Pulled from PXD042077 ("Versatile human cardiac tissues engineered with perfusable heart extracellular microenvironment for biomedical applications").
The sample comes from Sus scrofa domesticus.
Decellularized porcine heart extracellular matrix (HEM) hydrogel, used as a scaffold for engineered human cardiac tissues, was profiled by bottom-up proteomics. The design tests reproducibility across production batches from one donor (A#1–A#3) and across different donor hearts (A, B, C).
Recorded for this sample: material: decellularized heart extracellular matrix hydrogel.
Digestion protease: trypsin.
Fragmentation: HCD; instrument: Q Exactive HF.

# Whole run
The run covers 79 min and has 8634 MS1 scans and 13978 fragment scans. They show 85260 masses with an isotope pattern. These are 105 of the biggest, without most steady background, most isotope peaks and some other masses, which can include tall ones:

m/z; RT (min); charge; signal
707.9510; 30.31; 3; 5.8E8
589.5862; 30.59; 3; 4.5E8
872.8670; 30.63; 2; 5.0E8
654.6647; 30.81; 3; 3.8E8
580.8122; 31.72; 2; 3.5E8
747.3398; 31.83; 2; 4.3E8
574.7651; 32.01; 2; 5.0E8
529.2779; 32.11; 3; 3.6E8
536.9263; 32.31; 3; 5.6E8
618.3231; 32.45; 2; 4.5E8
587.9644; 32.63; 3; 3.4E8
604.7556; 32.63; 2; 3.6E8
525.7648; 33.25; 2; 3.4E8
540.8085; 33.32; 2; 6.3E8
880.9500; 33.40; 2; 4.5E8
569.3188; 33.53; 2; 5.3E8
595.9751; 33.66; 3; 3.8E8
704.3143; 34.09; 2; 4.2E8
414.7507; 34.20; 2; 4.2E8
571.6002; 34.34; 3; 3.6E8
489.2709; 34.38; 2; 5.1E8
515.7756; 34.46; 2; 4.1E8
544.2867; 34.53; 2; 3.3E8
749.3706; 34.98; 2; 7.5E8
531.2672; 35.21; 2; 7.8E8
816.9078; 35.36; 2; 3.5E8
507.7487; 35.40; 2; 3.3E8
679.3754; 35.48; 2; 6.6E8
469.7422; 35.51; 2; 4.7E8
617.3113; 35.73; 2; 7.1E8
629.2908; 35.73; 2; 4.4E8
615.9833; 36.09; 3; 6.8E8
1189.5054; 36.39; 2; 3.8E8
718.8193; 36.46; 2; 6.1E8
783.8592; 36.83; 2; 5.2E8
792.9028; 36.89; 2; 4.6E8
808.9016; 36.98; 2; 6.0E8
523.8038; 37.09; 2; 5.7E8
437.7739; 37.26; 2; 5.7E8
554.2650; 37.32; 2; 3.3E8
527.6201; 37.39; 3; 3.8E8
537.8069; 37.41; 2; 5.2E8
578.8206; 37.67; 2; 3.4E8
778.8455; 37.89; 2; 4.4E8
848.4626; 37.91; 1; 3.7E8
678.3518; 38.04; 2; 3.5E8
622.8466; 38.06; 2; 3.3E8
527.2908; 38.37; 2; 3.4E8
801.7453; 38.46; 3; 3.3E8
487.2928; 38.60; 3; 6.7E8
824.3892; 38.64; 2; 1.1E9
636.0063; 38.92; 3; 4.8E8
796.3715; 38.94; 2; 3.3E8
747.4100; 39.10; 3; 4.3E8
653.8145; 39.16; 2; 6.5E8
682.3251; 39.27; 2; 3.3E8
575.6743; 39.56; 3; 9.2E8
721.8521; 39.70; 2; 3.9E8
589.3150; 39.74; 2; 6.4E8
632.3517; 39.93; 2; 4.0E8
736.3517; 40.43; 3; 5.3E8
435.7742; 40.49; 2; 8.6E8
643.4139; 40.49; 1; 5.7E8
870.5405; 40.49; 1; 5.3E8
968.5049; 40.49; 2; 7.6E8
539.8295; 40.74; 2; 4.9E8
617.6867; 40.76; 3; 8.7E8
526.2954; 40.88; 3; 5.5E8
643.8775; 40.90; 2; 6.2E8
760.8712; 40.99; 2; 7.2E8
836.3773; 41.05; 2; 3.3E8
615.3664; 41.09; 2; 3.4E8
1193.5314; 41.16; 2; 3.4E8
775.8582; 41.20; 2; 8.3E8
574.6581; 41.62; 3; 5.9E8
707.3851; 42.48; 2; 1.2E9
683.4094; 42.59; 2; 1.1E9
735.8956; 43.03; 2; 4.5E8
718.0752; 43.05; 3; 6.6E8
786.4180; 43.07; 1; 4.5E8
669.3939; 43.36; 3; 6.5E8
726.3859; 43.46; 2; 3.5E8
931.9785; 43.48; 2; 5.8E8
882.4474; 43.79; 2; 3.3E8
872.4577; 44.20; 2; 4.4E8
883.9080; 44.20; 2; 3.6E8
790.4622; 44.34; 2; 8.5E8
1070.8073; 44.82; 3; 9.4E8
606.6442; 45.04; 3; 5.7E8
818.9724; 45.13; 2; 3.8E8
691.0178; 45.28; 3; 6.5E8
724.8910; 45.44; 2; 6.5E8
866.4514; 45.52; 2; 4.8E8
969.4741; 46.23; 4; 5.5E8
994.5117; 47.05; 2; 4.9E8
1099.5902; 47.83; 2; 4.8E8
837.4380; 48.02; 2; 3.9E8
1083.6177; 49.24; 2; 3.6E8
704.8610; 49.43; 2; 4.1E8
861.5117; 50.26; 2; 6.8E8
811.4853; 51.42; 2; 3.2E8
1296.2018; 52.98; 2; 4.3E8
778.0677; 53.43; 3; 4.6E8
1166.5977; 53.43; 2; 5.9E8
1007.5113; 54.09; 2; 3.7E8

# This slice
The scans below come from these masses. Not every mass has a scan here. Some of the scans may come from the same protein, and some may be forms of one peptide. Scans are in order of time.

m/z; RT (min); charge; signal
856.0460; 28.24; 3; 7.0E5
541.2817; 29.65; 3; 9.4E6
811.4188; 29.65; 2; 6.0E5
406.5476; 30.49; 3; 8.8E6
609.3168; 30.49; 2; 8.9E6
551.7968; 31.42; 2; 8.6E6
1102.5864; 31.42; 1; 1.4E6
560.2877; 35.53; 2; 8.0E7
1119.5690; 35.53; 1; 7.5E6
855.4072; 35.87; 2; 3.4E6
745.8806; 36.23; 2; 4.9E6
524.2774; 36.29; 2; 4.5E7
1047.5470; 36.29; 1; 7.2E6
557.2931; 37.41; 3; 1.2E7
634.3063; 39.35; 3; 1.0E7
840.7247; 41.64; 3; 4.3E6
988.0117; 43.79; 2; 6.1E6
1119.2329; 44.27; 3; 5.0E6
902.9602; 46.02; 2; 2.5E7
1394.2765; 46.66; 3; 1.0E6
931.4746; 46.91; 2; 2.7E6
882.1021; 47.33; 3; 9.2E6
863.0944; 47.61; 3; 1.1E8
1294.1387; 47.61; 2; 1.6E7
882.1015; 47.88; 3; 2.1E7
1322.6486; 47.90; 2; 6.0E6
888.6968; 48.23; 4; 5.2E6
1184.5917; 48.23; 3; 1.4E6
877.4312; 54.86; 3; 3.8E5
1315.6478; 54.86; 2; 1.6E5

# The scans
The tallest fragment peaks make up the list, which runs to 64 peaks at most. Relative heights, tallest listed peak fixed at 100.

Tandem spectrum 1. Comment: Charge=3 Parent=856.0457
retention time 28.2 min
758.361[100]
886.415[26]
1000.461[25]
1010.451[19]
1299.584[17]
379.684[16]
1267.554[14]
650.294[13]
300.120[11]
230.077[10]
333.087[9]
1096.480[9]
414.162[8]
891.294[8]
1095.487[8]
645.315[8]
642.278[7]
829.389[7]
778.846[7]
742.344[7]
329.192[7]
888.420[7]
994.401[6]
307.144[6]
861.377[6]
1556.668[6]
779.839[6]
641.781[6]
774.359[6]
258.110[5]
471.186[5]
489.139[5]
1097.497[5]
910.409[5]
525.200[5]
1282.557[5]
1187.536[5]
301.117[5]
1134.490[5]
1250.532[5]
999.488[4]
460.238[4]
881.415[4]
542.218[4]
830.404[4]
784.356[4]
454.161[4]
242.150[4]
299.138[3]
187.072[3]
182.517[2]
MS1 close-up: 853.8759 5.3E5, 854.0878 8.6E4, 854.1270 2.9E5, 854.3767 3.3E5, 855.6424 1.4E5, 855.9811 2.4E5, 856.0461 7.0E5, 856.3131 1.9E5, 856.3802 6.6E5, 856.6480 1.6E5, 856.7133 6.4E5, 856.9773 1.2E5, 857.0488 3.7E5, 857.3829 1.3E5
Putative peptide: not identified

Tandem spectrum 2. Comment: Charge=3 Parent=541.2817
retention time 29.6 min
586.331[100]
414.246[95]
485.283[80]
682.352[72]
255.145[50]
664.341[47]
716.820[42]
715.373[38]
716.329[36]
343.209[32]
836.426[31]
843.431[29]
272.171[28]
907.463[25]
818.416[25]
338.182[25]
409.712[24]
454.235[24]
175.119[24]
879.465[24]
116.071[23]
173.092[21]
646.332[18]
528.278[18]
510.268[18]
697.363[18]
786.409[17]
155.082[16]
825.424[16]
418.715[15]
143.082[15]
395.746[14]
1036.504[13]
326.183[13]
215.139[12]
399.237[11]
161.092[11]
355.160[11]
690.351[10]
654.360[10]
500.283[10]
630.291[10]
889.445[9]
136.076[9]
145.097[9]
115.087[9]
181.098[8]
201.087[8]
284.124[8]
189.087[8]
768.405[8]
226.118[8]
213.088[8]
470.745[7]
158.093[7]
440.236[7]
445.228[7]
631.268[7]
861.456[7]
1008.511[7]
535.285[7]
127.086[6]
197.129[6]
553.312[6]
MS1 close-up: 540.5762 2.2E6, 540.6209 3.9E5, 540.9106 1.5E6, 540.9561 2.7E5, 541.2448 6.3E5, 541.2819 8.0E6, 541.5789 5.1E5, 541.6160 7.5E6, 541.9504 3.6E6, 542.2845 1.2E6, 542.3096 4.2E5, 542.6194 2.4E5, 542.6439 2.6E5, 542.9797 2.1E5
Putative peptide: ELREPGPGAETAAAPR [confident, 99%]
Source protein: 5'-nucleotidase, cytosolic IA (A0A4X1VW19)
Assigned peaks: y1 (175.12); y2 (272.17); y3 (343.21); y4 (414.25); y5 (485.28); y6 (586.33); y7 (715.37); y8 (786.41); y9 (843.43); y10^2 (470.75); y14^2 (690.35); b3 (399.24); b4 (528.28); b6 (682.35); b8 (836.43); b8^2 (418.72); b9 (907.46); b9^2 (454.24); b10 (1036.50); y1-NH3 (158.09); y2-NH3 (255.15); y3-NH3 (326.18); y7-H2O (697.36); y8-H2O (768.41); y9-H2O (825.42); b4-H2O (510.27); b6-H2O (664.34); b8-H2O (818.42); b8-H2O^2 (409.71); b9-H2O (889.45); b9-H2O^2 (445.23); a2 (215.14); a4 (500.28); a6 (654.36); a9 (879.47); a10 (1008.51); internal AA-CO (115.09); internal PG-CO (127.09); internal AA (143.08); internal TA-CO (145.10); internal PG (155.08); internal TA (173.09); internal AE (201.09); internal PGA (226.12); internal EPG (284.12); internal PGAE (355.16)

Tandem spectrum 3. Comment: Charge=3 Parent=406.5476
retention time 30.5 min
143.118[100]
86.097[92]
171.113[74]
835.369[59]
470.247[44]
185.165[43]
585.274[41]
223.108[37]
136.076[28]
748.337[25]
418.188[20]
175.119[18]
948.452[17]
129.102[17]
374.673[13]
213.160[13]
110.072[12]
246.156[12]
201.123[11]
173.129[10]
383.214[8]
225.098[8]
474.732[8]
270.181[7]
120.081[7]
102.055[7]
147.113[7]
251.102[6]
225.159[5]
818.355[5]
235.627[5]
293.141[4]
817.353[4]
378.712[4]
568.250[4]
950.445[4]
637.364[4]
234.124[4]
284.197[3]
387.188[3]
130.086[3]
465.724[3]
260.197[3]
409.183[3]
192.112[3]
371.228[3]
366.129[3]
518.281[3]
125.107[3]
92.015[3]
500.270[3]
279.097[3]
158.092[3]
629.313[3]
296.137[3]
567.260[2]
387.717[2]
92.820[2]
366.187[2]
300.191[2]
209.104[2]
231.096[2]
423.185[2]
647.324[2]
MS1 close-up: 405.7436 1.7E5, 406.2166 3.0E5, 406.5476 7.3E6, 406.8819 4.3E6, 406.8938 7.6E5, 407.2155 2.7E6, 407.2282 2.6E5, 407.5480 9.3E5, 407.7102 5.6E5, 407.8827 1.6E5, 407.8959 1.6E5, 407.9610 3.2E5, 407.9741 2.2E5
Putative peptide: VAVLSYDSHAR [confident, 99%]
Source protein: Collagen type VI alpha 6 chain (COL6A6, A0A8D1BDC1)
Assigned peaks: y1 (175.12); y2 (246.16); y3 (383.21); y3^2 (192.11); y4 (470.25); y4^2 (235.63); y5 (585.27); y5^2 (293.14); y6 (748.34); y6^2 (374.67); y7 (835.37); y7^2 (418.19); y8 (948.45); y8^2 (474.73); b2 (171.11); b3 (270.18); y1-NH3 (158.09); y3-NH3 (366.19); y5-H2O (567.26); y5-NH3 (568.25); y7-H2O (817.35); y7-H2O^2 (409.18); y8-H2O^2 (465.72); a2 (143.12); internal LS-CO (173.13); internal VL-CO (185.17); internal LS (201.12); internal HA (209.10); internal VL (213.16); internal SY-CO (223.11); internal SH (225.10); internal SY (251.10); internal YD (279.10); internal AVL (284.20); internal SHA (296.14); internal VLS (300.19); internal SYD (366.13); internal AVLS (371.23); immonium L/I (86.10); immonium H (110.07); immonium Y (136.08)

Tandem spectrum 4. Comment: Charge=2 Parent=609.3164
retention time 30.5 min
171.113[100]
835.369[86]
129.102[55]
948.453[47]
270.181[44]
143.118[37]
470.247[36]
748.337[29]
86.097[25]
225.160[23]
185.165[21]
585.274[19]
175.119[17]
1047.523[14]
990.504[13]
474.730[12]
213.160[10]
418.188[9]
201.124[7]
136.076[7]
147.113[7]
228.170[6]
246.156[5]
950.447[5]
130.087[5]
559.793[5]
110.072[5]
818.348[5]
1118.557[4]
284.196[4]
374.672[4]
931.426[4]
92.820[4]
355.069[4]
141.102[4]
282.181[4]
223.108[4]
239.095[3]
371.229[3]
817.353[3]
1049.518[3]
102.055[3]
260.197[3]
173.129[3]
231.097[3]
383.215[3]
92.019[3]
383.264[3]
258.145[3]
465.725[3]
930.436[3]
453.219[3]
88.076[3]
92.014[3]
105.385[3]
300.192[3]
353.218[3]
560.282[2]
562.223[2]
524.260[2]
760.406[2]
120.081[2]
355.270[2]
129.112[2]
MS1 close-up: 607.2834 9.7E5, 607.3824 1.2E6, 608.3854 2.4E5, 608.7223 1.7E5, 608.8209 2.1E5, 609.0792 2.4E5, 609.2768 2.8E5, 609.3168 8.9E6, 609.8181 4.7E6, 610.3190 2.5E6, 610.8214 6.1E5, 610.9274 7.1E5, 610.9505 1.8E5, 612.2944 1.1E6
Same neutral mass as scan 3, at another charge and at about the same time. Shared peaks include scan 3's y4, y5, y6, y6^2, y7, y7^2, y8 and y8^2.
Putative peptide: VAVLSYDSHAR [confident, 99%]
Source protein: Collagen type VI alpha 6 chain (COL6A6, A0A8D1BDC1)
Assigned peaks: y1 (175.12); y2 (246.16); y3 (383.22); y4 (470.25); y5 (585.27); y6 (748.34); y6^2 (374.67); y7 (835.37); y7^2 (418.19); y8 (948.45); y8^2 (474.73); y9 (1047.52); y9^2 (524.26); y10 (1118.56); b2 (171.11); b3 (270.18); b4 (383.26); y4-NH3 (453.22); y7-H2O (817.35); y7-NH3 (818.35); y8-H2O (930.44); y8-NH3 (931.43); y8-H2O^2 (465.73); a2 (143.12); a4 (355.27); internal LS-CO (173.13); internal VL-CO (185.17); internal LS (201.12); internal VL (213.16); internal VLS-H2O (282.18); internal AVL (284.20); internal VLS (300.19); internal AVLS (371.23); immonium L/I (86.10); immonium H (110.07); immonium R (129.11); immonium Y (136.08)

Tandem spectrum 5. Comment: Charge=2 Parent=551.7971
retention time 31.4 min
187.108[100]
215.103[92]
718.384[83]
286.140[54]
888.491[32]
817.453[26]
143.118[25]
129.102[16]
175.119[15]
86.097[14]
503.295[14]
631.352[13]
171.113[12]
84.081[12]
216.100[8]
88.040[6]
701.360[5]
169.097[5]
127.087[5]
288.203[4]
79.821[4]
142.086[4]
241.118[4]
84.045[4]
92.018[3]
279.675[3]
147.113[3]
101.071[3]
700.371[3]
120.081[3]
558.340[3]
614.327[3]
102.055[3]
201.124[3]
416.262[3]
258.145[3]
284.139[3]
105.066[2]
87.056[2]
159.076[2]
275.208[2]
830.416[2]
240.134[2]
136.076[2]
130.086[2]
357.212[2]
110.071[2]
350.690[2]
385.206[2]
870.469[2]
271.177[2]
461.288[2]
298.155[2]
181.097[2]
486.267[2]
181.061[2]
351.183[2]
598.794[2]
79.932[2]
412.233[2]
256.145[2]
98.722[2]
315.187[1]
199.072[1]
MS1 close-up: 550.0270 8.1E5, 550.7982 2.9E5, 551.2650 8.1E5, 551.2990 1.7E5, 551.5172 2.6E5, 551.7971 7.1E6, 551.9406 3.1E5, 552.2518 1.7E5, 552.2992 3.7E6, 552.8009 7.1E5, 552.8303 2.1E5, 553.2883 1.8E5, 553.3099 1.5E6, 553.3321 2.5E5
Putative peptide: DVAVSQSQLR [confident, 99%]
Source protein: 5'-nucleotidase, cytosolic IA (A0A4X1VW19)
Assigned peaks: y1 (175.12); y2 (288.20); y3 (416.26); y4 (503.30); y5 (631.35); y6 (718.38); y7 (817.45); y8 (888.49); b2 (215.10); b3 (286.14); b4 (385.21); y2-NH3 (271.18); y4-NH3 (486.27); y5-NH3 (614.33); y6-H2O (700.37); y6-NH3 (701.36); y6-H2O^2 (350.69); y6-NH3^2 (351.18); a1 (88.04); a2 (187.11); a3 (258.15); a4 (357.21); internal VA-CO (143.12); internal VA (171.11); internal SQ (216.10); immonium Q-NH3 (84.05); immonium L/I (86.10); immonium Q (101.07)

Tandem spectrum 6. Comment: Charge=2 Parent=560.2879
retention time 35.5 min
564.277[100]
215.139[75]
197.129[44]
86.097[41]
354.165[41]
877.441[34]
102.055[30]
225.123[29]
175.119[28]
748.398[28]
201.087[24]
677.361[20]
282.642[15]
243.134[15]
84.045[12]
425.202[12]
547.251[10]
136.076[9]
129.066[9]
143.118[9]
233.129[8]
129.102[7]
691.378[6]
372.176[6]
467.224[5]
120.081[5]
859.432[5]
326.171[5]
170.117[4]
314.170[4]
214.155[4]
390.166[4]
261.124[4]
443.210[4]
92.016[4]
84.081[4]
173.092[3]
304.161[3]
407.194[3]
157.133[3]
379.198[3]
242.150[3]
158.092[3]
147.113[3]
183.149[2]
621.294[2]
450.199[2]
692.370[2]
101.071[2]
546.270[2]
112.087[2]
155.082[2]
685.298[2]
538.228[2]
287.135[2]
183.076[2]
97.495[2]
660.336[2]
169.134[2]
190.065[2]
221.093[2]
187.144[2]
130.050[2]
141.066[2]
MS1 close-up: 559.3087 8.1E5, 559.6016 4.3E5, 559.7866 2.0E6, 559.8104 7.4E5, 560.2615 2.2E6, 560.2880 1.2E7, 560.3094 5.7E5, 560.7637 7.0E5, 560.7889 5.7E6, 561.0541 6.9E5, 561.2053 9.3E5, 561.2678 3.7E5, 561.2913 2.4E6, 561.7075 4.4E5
Putative peptide: EIEALPYER [confident, 99%]
Source protein: Collagen type VI alpha 6 chain (COL6A6, A0A8D1BDC1)
Assigned peaks: y1 (175.12); y2 (304.16); y3 (467.22); y4 (564.28); y4^2 (282.64); y5 (677.36); y6 (748.40); y7 (877.44); b2 (243.13); b3 (372.18); b4 (443.21); y1-NH3 (158.09); y2-NH3 (287.14); y3-NH3 (450.20); y4-H2O (546.27); y4-NH3 (547.25); y5-NH3 (660.34); y7-H2O (859.43); b2-H2O (225.12); b3-H2O (354.17); b4-H2O (425.20); a1 (102.06); a2 (215.14); internal EA-CO (173.09); internal EA-H2O (183.08); internal EA (201.09); internal PY-CO (233.13); internal PY (261.12); internal IEA (314.17); internal PYE (390.17); immonium E-H2O (84.05); immonium L/I (86.10); immonium R-NH3 (112.09); immonium Y (136.08)

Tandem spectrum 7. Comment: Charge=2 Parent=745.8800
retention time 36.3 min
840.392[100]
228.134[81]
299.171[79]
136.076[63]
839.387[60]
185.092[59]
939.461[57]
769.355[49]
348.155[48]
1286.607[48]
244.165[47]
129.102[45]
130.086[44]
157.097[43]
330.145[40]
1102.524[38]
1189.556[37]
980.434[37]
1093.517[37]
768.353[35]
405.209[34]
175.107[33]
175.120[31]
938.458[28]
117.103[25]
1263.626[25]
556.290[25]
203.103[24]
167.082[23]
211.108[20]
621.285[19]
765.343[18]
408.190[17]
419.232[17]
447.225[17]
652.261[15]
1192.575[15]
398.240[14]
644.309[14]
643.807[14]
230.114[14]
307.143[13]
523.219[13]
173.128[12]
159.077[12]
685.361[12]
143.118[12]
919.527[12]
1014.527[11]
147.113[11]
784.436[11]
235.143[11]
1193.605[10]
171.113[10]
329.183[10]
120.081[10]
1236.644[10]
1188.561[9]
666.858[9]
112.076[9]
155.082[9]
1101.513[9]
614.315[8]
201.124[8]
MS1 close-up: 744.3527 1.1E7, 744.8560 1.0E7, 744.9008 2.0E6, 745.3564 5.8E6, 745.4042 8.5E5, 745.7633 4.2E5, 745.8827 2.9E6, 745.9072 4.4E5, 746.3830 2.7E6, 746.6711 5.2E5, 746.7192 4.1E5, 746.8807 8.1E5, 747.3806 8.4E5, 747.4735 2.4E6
Putative peptide: VQAVISQLEDTC[Carbamidomethyl]K [confident, 99%]
Source protein: RING-type E3 ubiquitin transferase (TRIM55, A0A4X1UY35)
Assigned peaks: y1 (147.11); y2 (307.14); y3 (408.19); y4 (523.22); y5 (652.26); y6 (765.34); y8 (980.43); y9 (1093.52); y11 (1263.63); b2 (228.13); b3 (299.17); b4 (398.24); y1-H2O (129.10); y1-NH3 (130.09); b2-NH3 (211.11); internal ISQ (329.18)

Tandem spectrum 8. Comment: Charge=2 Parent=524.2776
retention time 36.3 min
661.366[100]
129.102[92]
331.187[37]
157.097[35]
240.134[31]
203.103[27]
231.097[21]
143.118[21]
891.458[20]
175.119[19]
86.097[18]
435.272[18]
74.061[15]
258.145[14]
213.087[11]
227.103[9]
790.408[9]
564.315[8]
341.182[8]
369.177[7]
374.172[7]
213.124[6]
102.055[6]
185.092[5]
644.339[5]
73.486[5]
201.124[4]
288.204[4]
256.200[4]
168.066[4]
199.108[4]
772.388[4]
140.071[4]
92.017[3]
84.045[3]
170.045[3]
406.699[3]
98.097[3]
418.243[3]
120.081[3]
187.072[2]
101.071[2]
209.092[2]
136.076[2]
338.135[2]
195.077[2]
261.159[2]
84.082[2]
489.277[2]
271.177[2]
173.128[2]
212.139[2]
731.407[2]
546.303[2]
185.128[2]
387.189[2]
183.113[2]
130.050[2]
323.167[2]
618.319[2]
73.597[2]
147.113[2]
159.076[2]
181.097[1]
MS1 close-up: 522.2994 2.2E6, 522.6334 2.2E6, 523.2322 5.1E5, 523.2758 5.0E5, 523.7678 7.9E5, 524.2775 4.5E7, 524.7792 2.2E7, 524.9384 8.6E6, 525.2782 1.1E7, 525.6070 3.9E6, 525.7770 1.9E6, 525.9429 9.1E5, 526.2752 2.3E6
Putative peptide: GVTEPEFLR [confident, 99%]
Source protein: Collagen type VI alpha 6 chain (COL6A6, A0A8D1BDC1)
Assigned peaks: y1 (175.12); y2 (288.20); y3 (435.27); y4 (564.32); y5 (661.37); y5^2 (331.19); y6 (790.41); y7 (891.46); b2 (157.10); b3 (258.15); b4 (387.19); y2-NH3 (271.18); y3-NH3 (418.24); y4-H2O (546.30); y5-NH3 (644.34); b3-H2O (240.13); b4-H2O (369.18); a2 (129.10); internal VT-CO (173.13); internal VT-H2O (183.11); internal EP-CO (199.11); internal VT (201.12); internal TE-CO (203.10); internal EP-H2O (209.09); internal TE-H2O (213.09); internal EP (227.10); internal TE (231.10); internal FL (261.16); internal PEF (374.17); immonium T (74.06); immonium E-H2O (84.05); immonium L/I (86.10); immonium E (102.06); immonium F (120.08)

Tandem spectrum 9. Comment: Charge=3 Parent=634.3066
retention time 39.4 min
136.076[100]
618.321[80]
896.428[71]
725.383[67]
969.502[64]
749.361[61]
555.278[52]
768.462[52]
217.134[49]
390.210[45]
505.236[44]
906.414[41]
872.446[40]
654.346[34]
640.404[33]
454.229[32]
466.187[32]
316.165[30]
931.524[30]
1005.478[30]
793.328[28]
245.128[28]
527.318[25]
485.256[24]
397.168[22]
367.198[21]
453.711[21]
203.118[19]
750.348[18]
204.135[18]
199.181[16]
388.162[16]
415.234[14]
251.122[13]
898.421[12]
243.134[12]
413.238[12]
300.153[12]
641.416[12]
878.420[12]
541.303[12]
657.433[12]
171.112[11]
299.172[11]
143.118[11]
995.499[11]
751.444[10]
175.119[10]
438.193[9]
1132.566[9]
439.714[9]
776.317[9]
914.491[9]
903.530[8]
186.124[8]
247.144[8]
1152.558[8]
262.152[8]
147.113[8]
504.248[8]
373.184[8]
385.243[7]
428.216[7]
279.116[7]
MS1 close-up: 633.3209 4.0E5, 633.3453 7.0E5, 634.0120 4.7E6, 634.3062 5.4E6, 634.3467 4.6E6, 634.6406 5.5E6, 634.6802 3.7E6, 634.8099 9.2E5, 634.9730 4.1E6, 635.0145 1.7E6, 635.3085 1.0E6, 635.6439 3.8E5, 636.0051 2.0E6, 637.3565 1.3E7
Putative peptide: C[Carbamidomethyl]PAHPTELVFMLDQSR [confident, 99%]
Source protein: Collagen type VI alpha 6 chain (COL6A6, A0A8D1BDC1)
Assigned peaks: y1 (175.12); y2 (262.15); y3 (390.21); y4 (505.24); y5 (618.32); y6 (749.36); y7 (896.43); y8 (995.50); b4 (466.19); b7 (793.33); b7^2 (397.17); b8 (906.41); b8^2 (453.71); b9 (1005.48); b10 (1152.56); y3-NH3 (373.18); y7-H2O (878.42); y7-H2O^2 (439.71); b7-H2O^2 (388.16); a4 (438.19)
Probable second peptide in the scan: KVLEGLQYPFAVTSYGK, 3+, precursor 634.01. Ions: y1 (147.11); y2 (204.14); y3 (367.20); y4 (454.23); b5 (527.32); y5 (555.28); b6 (640.40); y6 (654.35); y7 (725.38); b7 (768.46); y8 (872.45); b8 (931.52); y9 (969.50); y10 (1132.57)

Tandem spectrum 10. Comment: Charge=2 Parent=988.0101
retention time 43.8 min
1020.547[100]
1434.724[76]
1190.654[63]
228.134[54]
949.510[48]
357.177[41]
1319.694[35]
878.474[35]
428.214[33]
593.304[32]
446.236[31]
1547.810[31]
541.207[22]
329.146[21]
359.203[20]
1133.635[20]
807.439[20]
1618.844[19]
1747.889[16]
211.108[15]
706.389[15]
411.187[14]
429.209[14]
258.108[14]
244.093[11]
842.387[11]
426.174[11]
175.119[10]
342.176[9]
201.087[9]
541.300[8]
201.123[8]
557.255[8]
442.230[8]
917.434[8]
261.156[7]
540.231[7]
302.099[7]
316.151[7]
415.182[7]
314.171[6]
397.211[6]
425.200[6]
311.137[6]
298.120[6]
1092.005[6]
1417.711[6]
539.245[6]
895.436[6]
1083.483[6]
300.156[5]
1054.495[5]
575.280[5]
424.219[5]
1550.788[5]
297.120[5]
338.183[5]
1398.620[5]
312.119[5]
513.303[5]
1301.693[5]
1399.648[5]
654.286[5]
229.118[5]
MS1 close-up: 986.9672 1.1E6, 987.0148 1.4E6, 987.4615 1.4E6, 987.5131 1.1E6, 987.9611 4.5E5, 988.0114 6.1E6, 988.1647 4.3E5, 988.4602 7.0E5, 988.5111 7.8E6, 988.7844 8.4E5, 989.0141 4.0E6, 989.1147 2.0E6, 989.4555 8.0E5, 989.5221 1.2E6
Putative peptide: VQEAIDEGIAAATIFSPSR [confident, 99%]
Source protein: 5'-nucleotidase, cytosolic IA (A0A4X1VW19)
Assigned peaks: y1 (175.12); y3 (359.20); y4 (446.24); y5 (593.30); y6 (706.39); y7 (807.44); y8 (878.47); y9 (949.51); y10 (1020.55); y11 (1133.64); y12 (1190.65); y13 (1319.69); y14 (1434.72); y15 (1547.81); y16 (1618.84); y17 (1747.89); b2 (228.13); b3 (357.18); b4 (428.21); b5 (541.30); b8 (842.39); y3-NH3 (342.18); y4-NH3 (429.21); y13-H2O (1301.69); b2-NH3 (211.11); b4-NH3 (411.19); a5 (513.30); internal EA (201.09); internal ID-CO (201.12); internal ID (229.12); internal QE (258.11); internal AID (300.16); internal DEG (302.10); internal QEA-H2O (311.14); internal EAI (314.17); internal QEA (329.15); internal IDEG (415.18); internal QEAI (442.23)

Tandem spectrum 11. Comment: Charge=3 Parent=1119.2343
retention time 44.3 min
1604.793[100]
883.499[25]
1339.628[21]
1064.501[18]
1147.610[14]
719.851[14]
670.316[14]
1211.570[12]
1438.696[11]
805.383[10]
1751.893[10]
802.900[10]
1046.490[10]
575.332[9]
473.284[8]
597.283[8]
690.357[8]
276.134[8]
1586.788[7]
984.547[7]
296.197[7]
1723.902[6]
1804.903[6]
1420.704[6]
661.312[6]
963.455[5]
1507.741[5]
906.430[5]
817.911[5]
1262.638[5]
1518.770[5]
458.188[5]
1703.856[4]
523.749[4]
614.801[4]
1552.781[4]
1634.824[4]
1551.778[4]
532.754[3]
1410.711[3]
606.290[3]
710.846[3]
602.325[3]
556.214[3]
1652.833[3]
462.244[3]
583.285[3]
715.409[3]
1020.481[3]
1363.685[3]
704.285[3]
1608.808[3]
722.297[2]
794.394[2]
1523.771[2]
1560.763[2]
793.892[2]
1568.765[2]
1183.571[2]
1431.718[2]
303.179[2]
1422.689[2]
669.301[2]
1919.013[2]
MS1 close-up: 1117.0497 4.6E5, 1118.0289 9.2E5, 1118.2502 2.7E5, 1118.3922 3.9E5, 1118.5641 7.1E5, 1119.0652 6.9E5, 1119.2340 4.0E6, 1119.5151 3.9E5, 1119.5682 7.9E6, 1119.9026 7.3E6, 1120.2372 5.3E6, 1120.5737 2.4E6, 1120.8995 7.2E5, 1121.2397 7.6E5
Putative peptide: RSFAIDDTGTFQVITVPSGTDYTPALEGLQR [confident, 99%]
Source protein: Collagen type VI alpha 6 chain (COL6A6, A0A8D1BDC1)
Assigned peaks: y2 (303.18); y4 (473.28); y5 (602.33); y6 (715.41); y8 (883.50); y9 (984.55); y10 (1147.61); y11 (1262.64); y12 (1363.69); y13 (1420.70); y14 (1507.74); y15 (1604.79); y15^2 (802.90); y16 (1703.86); y17 (1804.90); b4 (462.24); b5 (575.33); b6 (690.36); b7 (805.38); b8 (906.43); b9 (963.46); b10 (1064.50); b10^2 (532.75); b11 (1211.57); b11^2 (606.29); b12 (1339.63); b12^2 (670.32); b13 (1438.70); b13^2 (719.85); b14 (1551.78); b15 (1652.83); b16 (1751.89); y15-H2O (1586.79); y15-H2O^2 (793.89); b10-H2O (1046.49); b10-H2O^2 (523.75); b11-H2O^2 (597.28); b12-H2O^2 (661.31); b15-H2O (1634.82); b15-H2O^2 (817.91); a11 (1183.57); a16 (1723.90); internal FQ (276.13); internal PSGTD (458.19); y15-H2O^2 iso1 (794.39); b14 iso1 (1552.78)

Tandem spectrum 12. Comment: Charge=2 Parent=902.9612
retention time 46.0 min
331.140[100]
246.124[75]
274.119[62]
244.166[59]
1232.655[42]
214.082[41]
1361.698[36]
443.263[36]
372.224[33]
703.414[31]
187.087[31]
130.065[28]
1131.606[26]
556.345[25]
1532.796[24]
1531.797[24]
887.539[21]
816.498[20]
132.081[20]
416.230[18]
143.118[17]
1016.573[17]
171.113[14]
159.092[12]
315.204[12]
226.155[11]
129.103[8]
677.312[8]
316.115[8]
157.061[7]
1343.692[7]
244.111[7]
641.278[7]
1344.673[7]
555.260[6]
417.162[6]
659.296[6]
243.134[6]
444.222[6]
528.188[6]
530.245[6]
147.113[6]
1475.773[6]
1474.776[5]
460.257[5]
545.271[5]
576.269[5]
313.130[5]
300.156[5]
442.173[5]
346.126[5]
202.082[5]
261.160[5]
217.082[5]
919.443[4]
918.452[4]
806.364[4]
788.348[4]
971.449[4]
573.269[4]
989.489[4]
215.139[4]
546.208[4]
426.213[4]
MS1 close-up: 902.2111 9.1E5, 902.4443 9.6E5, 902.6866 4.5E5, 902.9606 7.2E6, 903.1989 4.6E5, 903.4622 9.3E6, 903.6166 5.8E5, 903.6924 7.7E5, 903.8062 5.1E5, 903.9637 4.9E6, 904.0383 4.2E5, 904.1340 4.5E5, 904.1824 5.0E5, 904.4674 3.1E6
Putative peptide: SWGLETDEALFLAGAPK [confident, 99%]
Source protein: 5'-nucleotidase, cytosolic IA (A0A4X1VW19)
Assigned peaks: y1 (147.11); y2 (244.17); y3 (315.20); y4 (372.22); y5 (443.26); y6 (556.35); y7 (703.41); y8 (816.50); y9 (887.54); y10 (1016.57); y11 (1131.61); y12 (1232.66); y13 (1361.70); y14 (1474.78); y15 (1531.80); b2 (274.12); b3 (331.14); b4 (444.22); b5 (573.27); y1-H2O (129.10); y2-H2O (226.16); y13-H2O (1343.69); b3-H2O (313.13); b4-H2O (426.21); b5-H2O (555.26); a2 (246.12); a4 (416.23); a5 (545.27); internal GL-CO (143.12); internal GL (171.11); internal LE-CO (215.14); internal TD (217.08); internal LE (243.13); internal LF (261.16); internal GLE (300.16); internal DEA (316.12); internal ETD (346.13); internal TDEA (417.16); immonium W (159.09); y14 iso1 (1475.77); y15 iso1 (1532.80)

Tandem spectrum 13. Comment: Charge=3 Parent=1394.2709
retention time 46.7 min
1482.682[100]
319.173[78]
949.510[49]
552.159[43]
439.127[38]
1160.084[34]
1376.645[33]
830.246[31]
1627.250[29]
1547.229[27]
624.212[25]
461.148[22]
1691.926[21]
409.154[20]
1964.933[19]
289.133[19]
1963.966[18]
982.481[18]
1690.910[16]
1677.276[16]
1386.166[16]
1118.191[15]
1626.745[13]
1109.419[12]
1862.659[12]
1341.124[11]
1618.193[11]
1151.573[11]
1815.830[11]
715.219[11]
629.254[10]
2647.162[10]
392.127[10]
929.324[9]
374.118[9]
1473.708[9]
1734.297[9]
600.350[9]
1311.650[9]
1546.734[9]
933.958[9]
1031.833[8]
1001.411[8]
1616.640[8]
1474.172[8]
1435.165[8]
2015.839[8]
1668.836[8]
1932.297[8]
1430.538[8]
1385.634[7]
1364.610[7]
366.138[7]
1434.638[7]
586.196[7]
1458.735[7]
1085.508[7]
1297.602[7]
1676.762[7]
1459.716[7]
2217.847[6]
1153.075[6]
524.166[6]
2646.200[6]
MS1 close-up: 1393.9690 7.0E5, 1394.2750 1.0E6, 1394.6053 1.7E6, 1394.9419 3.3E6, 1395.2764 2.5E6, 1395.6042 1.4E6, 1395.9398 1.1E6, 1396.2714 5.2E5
Putative peptide: no confident match

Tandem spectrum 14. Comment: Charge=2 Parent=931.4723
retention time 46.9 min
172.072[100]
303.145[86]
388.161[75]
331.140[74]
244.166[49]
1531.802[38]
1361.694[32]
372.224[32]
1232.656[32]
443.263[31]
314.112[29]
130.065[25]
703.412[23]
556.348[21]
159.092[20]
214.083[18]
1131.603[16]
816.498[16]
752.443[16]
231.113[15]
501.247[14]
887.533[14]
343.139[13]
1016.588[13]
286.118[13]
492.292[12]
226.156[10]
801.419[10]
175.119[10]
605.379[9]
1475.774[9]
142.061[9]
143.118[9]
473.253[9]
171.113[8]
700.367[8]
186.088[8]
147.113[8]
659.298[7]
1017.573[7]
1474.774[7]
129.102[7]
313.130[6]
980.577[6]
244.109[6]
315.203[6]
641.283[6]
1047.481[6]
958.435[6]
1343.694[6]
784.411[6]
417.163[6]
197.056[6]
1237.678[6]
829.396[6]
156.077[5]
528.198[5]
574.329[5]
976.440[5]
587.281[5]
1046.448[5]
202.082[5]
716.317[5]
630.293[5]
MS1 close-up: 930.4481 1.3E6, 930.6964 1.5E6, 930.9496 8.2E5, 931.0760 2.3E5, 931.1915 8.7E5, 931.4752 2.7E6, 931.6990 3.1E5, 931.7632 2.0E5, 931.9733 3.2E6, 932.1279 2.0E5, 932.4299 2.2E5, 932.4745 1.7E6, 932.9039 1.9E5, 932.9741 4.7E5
Against scan 12, this peptide measures about 57.02 Da heavier. The peaks in common include that scan's y8, y9, y10, y11, y12, y13, y14 and y15. Shifted by that mass: that scan's b2 to 331.14, b3 to 388.16, b4 to 501.25, b5 to 630.29.
Putative peptide: [Carbamidomethyl]-SWGLETDEALFLAGAPK [tentative, 60%]
Source protein: 5'-nucleotidase, cytosolic IA (A0A4X1VW19), if the peptide is right
Assigned peaks: y1 (147.11); y2 (244.17); y3 (315.20); y4 (372.22); y5 (443.26); y6 (556.35); y7 (703.41); y8 (816.50); y9 (887.53); y10 (1016.59); y11 (1131.60); y12 (1232.66); y13 (1361.69); y14 (1474.77); y15 (1531.80); b2 (331.14); b3 (388.16); b4 (501.25); b5 (630.29); b9 (1046.45); y1-H2O (129.10); y2-H2O (226.16); y13-H2O (1343.69); b2-H2O (313.13); a2 (303.15); a4 (473.25); internal GL-CO (143.12); internal GL (171.11); internal WG (244.11); internal TDEA (417.16); immonium W (159.09); y14 iso1 (1475.77)

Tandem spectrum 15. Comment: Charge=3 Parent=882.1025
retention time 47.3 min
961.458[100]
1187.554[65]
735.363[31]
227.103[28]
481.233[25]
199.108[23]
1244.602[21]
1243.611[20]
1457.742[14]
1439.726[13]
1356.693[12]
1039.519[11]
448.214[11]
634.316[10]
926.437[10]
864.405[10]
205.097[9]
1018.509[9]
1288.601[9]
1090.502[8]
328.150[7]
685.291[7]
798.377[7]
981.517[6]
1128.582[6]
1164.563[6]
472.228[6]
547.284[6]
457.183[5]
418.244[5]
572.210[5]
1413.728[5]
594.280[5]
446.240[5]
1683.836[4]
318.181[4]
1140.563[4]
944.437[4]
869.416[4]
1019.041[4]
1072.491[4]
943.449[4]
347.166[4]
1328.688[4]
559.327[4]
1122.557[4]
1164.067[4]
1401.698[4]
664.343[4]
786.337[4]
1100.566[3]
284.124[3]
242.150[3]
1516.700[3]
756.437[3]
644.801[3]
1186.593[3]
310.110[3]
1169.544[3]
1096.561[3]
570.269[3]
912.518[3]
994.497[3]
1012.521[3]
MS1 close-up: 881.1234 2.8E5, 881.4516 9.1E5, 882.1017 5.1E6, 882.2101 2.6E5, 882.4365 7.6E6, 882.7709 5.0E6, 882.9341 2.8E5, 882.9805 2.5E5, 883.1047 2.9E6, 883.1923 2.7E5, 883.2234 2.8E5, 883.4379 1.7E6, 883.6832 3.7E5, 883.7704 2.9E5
Putative peptide: GFLGALLDH[Carbamidomethyl]FDITPEPETSVTGDR [leaning, 70%]
Source protein: Collagen type VI alpha 6 chain (COL6A6, A0A8D1BDC1), if the peptide is right
Assigned peaks: y3 (347.17); y4 (448.21); y5 (547.28); y6 (634.32); y7 (735.36); y8 (864.41); y9 (961.46); y9^2 (481.23); y10 (1090.50); y11 (1187.55); y11^2 (594.28); y12 (1288.60); y12^2 (644.80); y14 (1516.70); y21^2 (1164.07); b2 (205.10); b3 (318.18); b5 (446.24); b6 (559.33); b9 (981.52); b10 (1128.58); b11 (1243.61); b12 (1356.69); b13 (1457.74); b15 (1683.84); y9-H2O (943.45); y9-NH3 (944.44); y9-H2O^2 (472.23); y10-H2O (1072.49); y11-H2O (1169.54); b13-H2O (1439.73); b21-H2O^2 (1140.56); a5 (418.24); internal TP (199.11); internal PE (227.10); internal LGA (242.15); internal TPE (328.15); internal DH[Carbamidomethyl]F (457.18); internal LDH[Carbamidomethyl]F (570.27); internal DH[Carbamidomethyl]FD (572.21); y21^2 iso1 (1164.56)

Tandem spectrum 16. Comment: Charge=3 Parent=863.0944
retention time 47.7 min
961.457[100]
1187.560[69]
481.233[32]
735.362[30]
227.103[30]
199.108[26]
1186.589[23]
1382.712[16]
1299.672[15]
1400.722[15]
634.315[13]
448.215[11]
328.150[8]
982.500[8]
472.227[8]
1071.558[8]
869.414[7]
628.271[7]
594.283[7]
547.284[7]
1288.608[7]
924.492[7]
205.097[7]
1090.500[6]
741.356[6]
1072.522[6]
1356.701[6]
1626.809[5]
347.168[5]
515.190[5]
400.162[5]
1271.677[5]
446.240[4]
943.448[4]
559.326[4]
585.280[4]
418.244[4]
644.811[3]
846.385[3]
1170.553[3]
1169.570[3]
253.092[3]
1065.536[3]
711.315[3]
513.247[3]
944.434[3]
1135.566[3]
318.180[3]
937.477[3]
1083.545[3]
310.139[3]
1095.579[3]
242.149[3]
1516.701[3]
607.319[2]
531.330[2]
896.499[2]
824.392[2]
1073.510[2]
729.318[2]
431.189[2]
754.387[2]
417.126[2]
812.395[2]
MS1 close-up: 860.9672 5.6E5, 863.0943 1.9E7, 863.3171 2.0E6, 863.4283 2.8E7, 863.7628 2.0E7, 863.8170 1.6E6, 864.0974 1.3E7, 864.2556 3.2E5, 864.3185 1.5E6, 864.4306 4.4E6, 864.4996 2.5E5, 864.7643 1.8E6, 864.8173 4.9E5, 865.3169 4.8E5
Putative peptide: GFLGALLDHFDITPEPETSVTGDR [confident, 99%]
Source protein: Collagen type VI alpha 6 chain (COL6A6, A0A8D1BDC1)
Assigned peaks: y3 (347.17); y4 (448.22); y5 (547.28); y6 (634.32); y7 (735.36); y9 (961.46); y9^2 (481.23); y10 (1090.50); y11 (1187.56); y11^2 (594.28); y12 (1288.61); y12^2 (644.81); y14 (1516.70); b2 (205.10); b3 (318.18); b5 (446.24); b6 (559.33); b9 (924.49); b10 (1071.56); b11 (1186.59); b12 (1299.67); b13 (1400.72); b15 (1626.81); y4-NH3 (431.19); y8-H2O (846.39); y9-H2O (943.45); y9-NH3 (944.43); y9-H2O^2 (472.23); y11-H2O^2 (585.28); b13-H2O (1382.71); a5 (418.24); a6 (531.33); a9 (896.50); a12 (1271.68); internal TP (199.11); internal PE (227.10); internal LGA (242.15); internal DH (253.09); internal TPE-H2O (310.14); internal TPE (328.15); internal DHF (400.16); internal LDHF (513.25); internal DHFD (515.19)

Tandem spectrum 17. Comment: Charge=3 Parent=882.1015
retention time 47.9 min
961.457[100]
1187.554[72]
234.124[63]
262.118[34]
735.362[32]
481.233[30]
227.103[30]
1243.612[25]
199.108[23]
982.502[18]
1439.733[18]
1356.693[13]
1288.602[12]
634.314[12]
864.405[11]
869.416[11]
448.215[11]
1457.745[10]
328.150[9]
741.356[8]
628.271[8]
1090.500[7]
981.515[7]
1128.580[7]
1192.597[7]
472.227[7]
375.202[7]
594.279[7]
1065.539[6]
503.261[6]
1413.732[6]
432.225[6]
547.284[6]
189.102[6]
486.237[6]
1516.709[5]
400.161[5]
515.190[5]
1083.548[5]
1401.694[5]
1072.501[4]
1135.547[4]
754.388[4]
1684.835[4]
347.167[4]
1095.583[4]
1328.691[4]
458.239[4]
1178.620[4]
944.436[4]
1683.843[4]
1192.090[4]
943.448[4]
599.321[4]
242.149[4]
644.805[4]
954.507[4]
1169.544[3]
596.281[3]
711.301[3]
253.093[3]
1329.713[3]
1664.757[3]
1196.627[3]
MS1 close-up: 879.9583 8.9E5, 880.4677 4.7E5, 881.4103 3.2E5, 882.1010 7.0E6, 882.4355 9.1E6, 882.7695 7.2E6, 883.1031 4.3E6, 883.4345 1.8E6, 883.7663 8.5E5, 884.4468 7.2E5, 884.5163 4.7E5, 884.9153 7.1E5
Compared with scan 16, the neutral mass is about 57.02 Da heavier. Recurring here: scan 16's y9, y9^2, y10, y11, y11^2, y12, y12^2 and y14. Moved by the same mass: that scan's b2 to 262.12, b3 to 375.20, b5 to 503.26, b9 to 981.52, b10 to 1128.58.
Putative peptide: [Carbamidomethyl]-GFLGALLDHFDITPEPETSVTGDR [tentative, 55%]
Source protein: Collagen type VI alpha 6 chain (COL6A6, A0A8D1BDC1), if the peptide is right
Assigned peaks: y3 (347.17); y4 (448.22); y5 (547.28); y6 (634.31); y7 (735.36); y8 (864.41); y9 (961.46); y9^2 (481.23); y10 (1090.50); y11 (1187.55); y11^2 (594.28); y12 (1288.60); y12^2 (644.81); y13 (1401.69); y14 (1516.71); y21^2 (1135.55); y22^2 (1192.09); b2 (262.12); b3 (375.20); b4 (432.23); b5 (503.26); b9 (981.52); b10 (1128.58); b11 (1243.61); b12 (1356.69); b13 (1457.75); b15 (1683.84); y9-H2O (943.45); y9-NH3 (944.44); y9-H2O^2 (472.23); y11-H2O (1169.54); b13-H2O (1439.73); a2 (234.12); a12 (1328.69); internal TP (199.11); internal PE (227.10); internal LGA (242.15); internal DH (253.09); internal TPE (328.15); internal DHF (400.16); internal DHFD (515.19); y22^2 iso1 (1192.60); b15 iso1 (1684.84)

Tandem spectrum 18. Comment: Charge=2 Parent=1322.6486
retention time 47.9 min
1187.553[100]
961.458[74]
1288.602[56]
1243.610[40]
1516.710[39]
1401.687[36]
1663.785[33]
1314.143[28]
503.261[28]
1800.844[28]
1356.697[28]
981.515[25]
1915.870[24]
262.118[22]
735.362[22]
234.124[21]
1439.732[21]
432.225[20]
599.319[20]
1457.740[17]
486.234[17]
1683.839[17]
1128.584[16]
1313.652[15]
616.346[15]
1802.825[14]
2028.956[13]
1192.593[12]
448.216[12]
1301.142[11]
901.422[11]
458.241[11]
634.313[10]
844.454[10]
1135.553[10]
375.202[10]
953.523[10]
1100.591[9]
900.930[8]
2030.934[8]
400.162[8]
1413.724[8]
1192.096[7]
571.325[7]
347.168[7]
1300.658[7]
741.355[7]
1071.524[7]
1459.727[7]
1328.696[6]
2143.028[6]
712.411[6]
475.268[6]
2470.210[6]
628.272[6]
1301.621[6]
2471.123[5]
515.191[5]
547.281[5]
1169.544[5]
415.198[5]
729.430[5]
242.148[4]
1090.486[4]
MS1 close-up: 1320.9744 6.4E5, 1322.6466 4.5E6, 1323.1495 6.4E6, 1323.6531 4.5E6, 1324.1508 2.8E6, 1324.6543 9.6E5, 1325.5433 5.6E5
Putative peptide: [Carbamidomethyl]-GFLGALLDHFDITPEPETSVTGDR [doubtful, 30%]
Source protein: Collagen type VI alpha 6 chain (COL6A6, A0A8D1BDC1), if the peptide is right
Assigned peaks: y3 (347.17); y4 (448.22); y5 (547.28); y6 (634.31); y7 (735.36); y9 (961.46); y11 (1187.55); y12 (1288.60); y13 (1401.69); y14 (1516.71); y15 (1663.79); y16 (1800.84); y16^2 (900.93); y17 (1915.87); y18 (2028.96); y19^2 (1071.52); y21^2 (1135.55); y22^2 (1192.10); b2 (262.12); b3 (375.20); b4 (432.23); b5 (503.26); b6 (616.35); b7 (729.43); b8 (844.45); b9 (981.52); b10 (1128.58); b11 (1243.61); b12 (1356.70); b13 (1457.74); b15 (1683.84); y11-H2O (1169.54); b13-H2O (1439.73); a2 (234.12); a5 (475.27); a9 (953.52); a10 (1100.59); a12 (1328.70); precursor-H2O^2 (1313.65); precursor-NH3^2 (1314.14); internal LGA (242.15); internal DHF (400.16); internal DHFD (515.19); y22^2 iso1 (1192.59)

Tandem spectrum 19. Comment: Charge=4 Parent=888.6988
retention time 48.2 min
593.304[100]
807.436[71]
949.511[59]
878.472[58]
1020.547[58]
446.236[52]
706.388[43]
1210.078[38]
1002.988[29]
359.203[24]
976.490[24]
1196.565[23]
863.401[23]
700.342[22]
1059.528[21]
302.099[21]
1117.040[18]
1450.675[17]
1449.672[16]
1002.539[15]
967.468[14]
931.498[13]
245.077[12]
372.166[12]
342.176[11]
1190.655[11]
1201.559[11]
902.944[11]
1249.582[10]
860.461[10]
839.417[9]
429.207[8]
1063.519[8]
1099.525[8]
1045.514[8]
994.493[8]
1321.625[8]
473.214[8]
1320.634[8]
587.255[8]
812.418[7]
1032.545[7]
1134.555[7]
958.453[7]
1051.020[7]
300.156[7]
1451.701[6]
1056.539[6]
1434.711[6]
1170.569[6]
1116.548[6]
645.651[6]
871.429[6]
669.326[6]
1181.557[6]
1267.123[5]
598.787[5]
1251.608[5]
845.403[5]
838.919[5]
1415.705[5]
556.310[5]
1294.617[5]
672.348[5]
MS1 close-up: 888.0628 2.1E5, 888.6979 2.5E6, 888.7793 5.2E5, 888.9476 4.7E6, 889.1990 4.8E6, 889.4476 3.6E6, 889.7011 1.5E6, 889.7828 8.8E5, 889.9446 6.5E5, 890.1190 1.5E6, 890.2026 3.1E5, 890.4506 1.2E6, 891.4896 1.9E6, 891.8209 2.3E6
Relative to scan 10, this peptide measures about 1576.76 Da heavier. The peaks in common include scan 10's y5, y6, y7, y8, y9, y10, y12 and y14.
Putative peptide: AYHTNLYLSADAEKVQEAIDEGIAAATIFSPSR [confident, 99%]
Source protein: 5'-nucleotidase, cytosolic IA (A0A4X1VW19)
Assigned peaks: y3 (359.20); y4 (446.24); y5 (593.30); y6 (706.39); y7 (807.44); y8 (878.47); y9 (949.51); y10 (1020.55); y12 (1190.66); y14 (1434.71); b3 (372.17); b4 (473.21); b5 (587.26); b6 (700.34); b7 (863.40); b8 (976.49); b9 (1063.52); b10 (1134.56); b11 (1249.58); b13 (1449.67); b15^2 (838.92); b16^2 (902.94); b17^2 (967.47); b18^2 (1002.99); b19^2 (1059.53); b20^2 (1117.04); b21^2 (1181.56); b22^2 (1210.08); y3-NH3 (342.18); y4-NH3 (429.21); y8-H2O (860.46); y9-H2O (931.50); y10-H2O (1002.54); b9-H2O (1045.51); b10-H2O (1116.55); b19-NH3^2 (1051.02); b22-NH3^2 (1201.56); a6 (672.35); internal DE (245.08); internal AID (300.16); internal DEG (302.10); b15^2 iso1 (839.42); b13 iso1 (1450.68)

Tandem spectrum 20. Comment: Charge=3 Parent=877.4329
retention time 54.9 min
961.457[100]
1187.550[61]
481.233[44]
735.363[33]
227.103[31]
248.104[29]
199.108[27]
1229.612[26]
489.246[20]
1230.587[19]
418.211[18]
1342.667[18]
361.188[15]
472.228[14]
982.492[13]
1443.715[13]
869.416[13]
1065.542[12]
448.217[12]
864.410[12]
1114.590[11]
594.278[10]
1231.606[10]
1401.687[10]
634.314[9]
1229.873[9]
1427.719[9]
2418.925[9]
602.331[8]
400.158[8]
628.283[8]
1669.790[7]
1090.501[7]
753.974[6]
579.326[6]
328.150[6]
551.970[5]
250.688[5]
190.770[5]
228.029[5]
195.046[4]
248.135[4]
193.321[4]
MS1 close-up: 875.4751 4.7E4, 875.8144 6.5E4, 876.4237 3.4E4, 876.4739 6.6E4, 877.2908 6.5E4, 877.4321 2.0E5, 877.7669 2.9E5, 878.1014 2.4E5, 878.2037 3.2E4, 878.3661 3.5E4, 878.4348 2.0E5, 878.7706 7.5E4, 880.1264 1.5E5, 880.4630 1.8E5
Relative to scan 16, this peptide measures about 43.02 Da heavier. Shared peaks include scan 16's y4, y6, y7, y9, y9^2, y10, y11 and y11^2. Shifted by that mass: scan 16's b3 to 361.19, b5 to 489.25, b6 to 602.33, b10 to 1114.59, b11 to 1229.61.
Putative peptide: [Carbamyl]-GFLGALLDHFDITPEPETSVTGDR [fairly confident, 90%]
Source protein: Collagen type VI alpha 6 chain (COL6A6, A0A8D1BDC1)
Assigned peaks: y4 (448.22); y6 (634.31); y7 (735.36); y8 (864.41); y9 (961.46); y9^2 (481.23); y10 (1090.50); y11 (1187.55); y11^2 (594.28); y13 (1401.69); b2 (248.10); b3 (361.19); b4 (418.21); b5 (489.25); b6 (602.33); b10 (1114.59); b11 (1229.61); b12 (1342.67); b13 (1443.72); b15 (1669.79); y9-H2O^2 (472.23); internal TP (199.11); internal PE (227.10); internal TPE (328.15); internal DHF (400.16)

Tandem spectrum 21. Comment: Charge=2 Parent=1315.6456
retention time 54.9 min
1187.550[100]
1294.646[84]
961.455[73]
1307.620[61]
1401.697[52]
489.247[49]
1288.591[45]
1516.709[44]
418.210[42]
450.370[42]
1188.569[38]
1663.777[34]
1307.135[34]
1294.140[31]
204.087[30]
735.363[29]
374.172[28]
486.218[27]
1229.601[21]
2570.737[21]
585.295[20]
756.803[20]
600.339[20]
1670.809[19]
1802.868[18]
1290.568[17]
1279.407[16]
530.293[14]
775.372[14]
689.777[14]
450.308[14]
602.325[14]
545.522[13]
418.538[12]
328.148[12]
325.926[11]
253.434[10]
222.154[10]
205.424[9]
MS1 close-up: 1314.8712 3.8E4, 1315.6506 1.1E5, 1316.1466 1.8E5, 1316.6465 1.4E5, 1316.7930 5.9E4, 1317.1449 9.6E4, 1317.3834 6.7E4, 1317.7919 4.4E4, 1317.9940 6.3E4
Putative peptide: [Carbamyl]-GFLGALLDHFDITPEPETSVTGDR [doubtful, 35%]
Source protein: Collagen type VI alpha 6 chain (COL6A6, A0A8D1BDC1), if the peptide is right
Assigned peaks: y7 (735.36); y9 (961.46); y11 (1187.55); y12 (1288.59); y13 (1401.70); y14 (1516.71); y15 (1663.78); b4 (418.21); b5 (489.25); b6 (602.33); b11 (1229.60); precursor-NH3^2 (1307.14); internal TPE (328.15)

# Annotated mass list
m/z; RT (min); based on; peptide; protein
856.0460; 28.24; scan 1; unassigned; -
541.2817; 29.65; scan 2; ELREPGPGAETAAAPR; 5'-nucleotidase, cytosolic IA (A0A4X1VW19)
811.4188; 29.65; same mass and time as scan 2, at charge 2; ELREPGPGAETAAAPR; 5'-nucleotidase, cytosolic IA (A0A4X1VW19)
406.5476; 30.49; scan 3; VAVLSYDSHAR; COL6A6
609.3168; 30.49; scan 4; VAVLSYDSHAR; COL6A6
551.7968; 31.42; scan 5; DVAVSQSQLR; 5'-nucleotidase, cytosolic IA (A0A4X1VW19)
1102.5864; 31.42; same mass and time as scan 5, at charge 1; DVAVSQSQLR; 5'-nucleotidase, cytosolic IA (A0A4X1VW19)
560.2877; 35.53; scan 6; EIEALPYER; COL6A6
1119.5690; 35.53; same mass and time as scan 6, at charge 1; EIEALPYER; COL6A6
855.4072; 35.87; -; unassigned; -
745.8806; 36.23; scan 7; VQAVISQLEDTC[Carbamidomethyl]K; TRIM55
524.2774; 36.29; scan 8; GVTEPEFLR; COL6A6
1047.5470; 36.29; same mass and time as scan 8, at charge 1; GVTEPEFLR; COL6A6
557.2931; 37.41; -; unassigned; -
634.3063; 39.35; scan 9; C[Carbamidomethyl]PAHPTELVFMLDQSR; COL6A6
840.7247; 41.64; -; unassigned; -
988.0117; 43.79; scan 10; VQEAIDEGIAAATIFSPSR; 5'-nucleotidase, cytosolic IA (A0A4X1VW19)
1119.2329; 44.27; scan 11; RSFAIDDTGTFQVITVPSGTDYTPALEGLQR; COL6A6
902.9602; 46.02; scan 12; SWGLETDEALFLAGAPK; 5'-nucleotidase, cytosolic IA (A0A4X1VW19)
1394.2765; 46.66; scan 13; unassigned; -
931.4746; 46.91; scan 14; [Carbamidomethyl]-SWGLETDEALFLAGAPK (uncertain); 5'-nucleotidase, cytosolic IA (A0A4X1VW19), if the peptide is right
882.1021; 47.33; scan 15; GFLGALLDH[Carbamidomethyl]FDITPEPETSVTGDR (uncertain); COL6A6, if the peptide is right
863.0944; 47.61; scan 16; GFLGALLDHFDITPEPETSVTGDR; COL6A6
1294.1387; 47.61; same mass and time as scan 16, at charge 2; GFLGALLDHFDITPEPETSVTGDR; COL6A6
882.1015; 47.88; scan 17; [Carbamidomethyl]-GFLGALLDHFDITPEPETSVTGDR (uncertain); COL6A6, if the peptide is right
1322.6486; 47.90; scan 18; [Carbamidomethyl]-GFLGALLDHFDITPEPETSVTGDR (only a guess); COL6A6, if the peptide is right
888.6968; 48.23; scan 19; AYHTNLYLSADAEKVQEAIDEGIAAATIFSPSR; 5'-nucleotidase, cytosolic IA (A0A4X1VW19)
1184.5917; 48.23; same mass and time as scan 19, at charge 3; AYHTNLYLSADAEKVQEAIDEGIAAATIFSPSR; 5'-nucleotidase, cytosolic IA (A0A4X1VW19)
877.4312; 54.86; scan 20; [Carbamyl]-GFLGALLDHFDITPEPETSVTGDR; COL6A6
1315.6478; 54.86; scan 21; [Carbamyl]-GFLGALLDHFDITPEPETSVTGDR (only a guess); COL6A6, if the peptide is right

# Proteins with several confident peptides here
- Scans 2, 5, 10, 12 and 19: 5 peptides of 5'-nucleotidase, cytosolic IA (A0A4X1VW19). These scans cover residues 186-201, 340-382 and 473-489 of its 543 residues. Scan 14 may belong here too.
- Scans 3, 4, 6, 8, 9, 11, 16 and 20: 6 peptides of Collagen type VI alpha 6 chain (COL6A6, A0A8D1BDC1). These scans cover residues 1749-1773, 1798-1808, 1825-1833, 1906-1936 and 1984-2007 of its 2268 residues. Scans 15, 17, 18 and 21 may belong here too.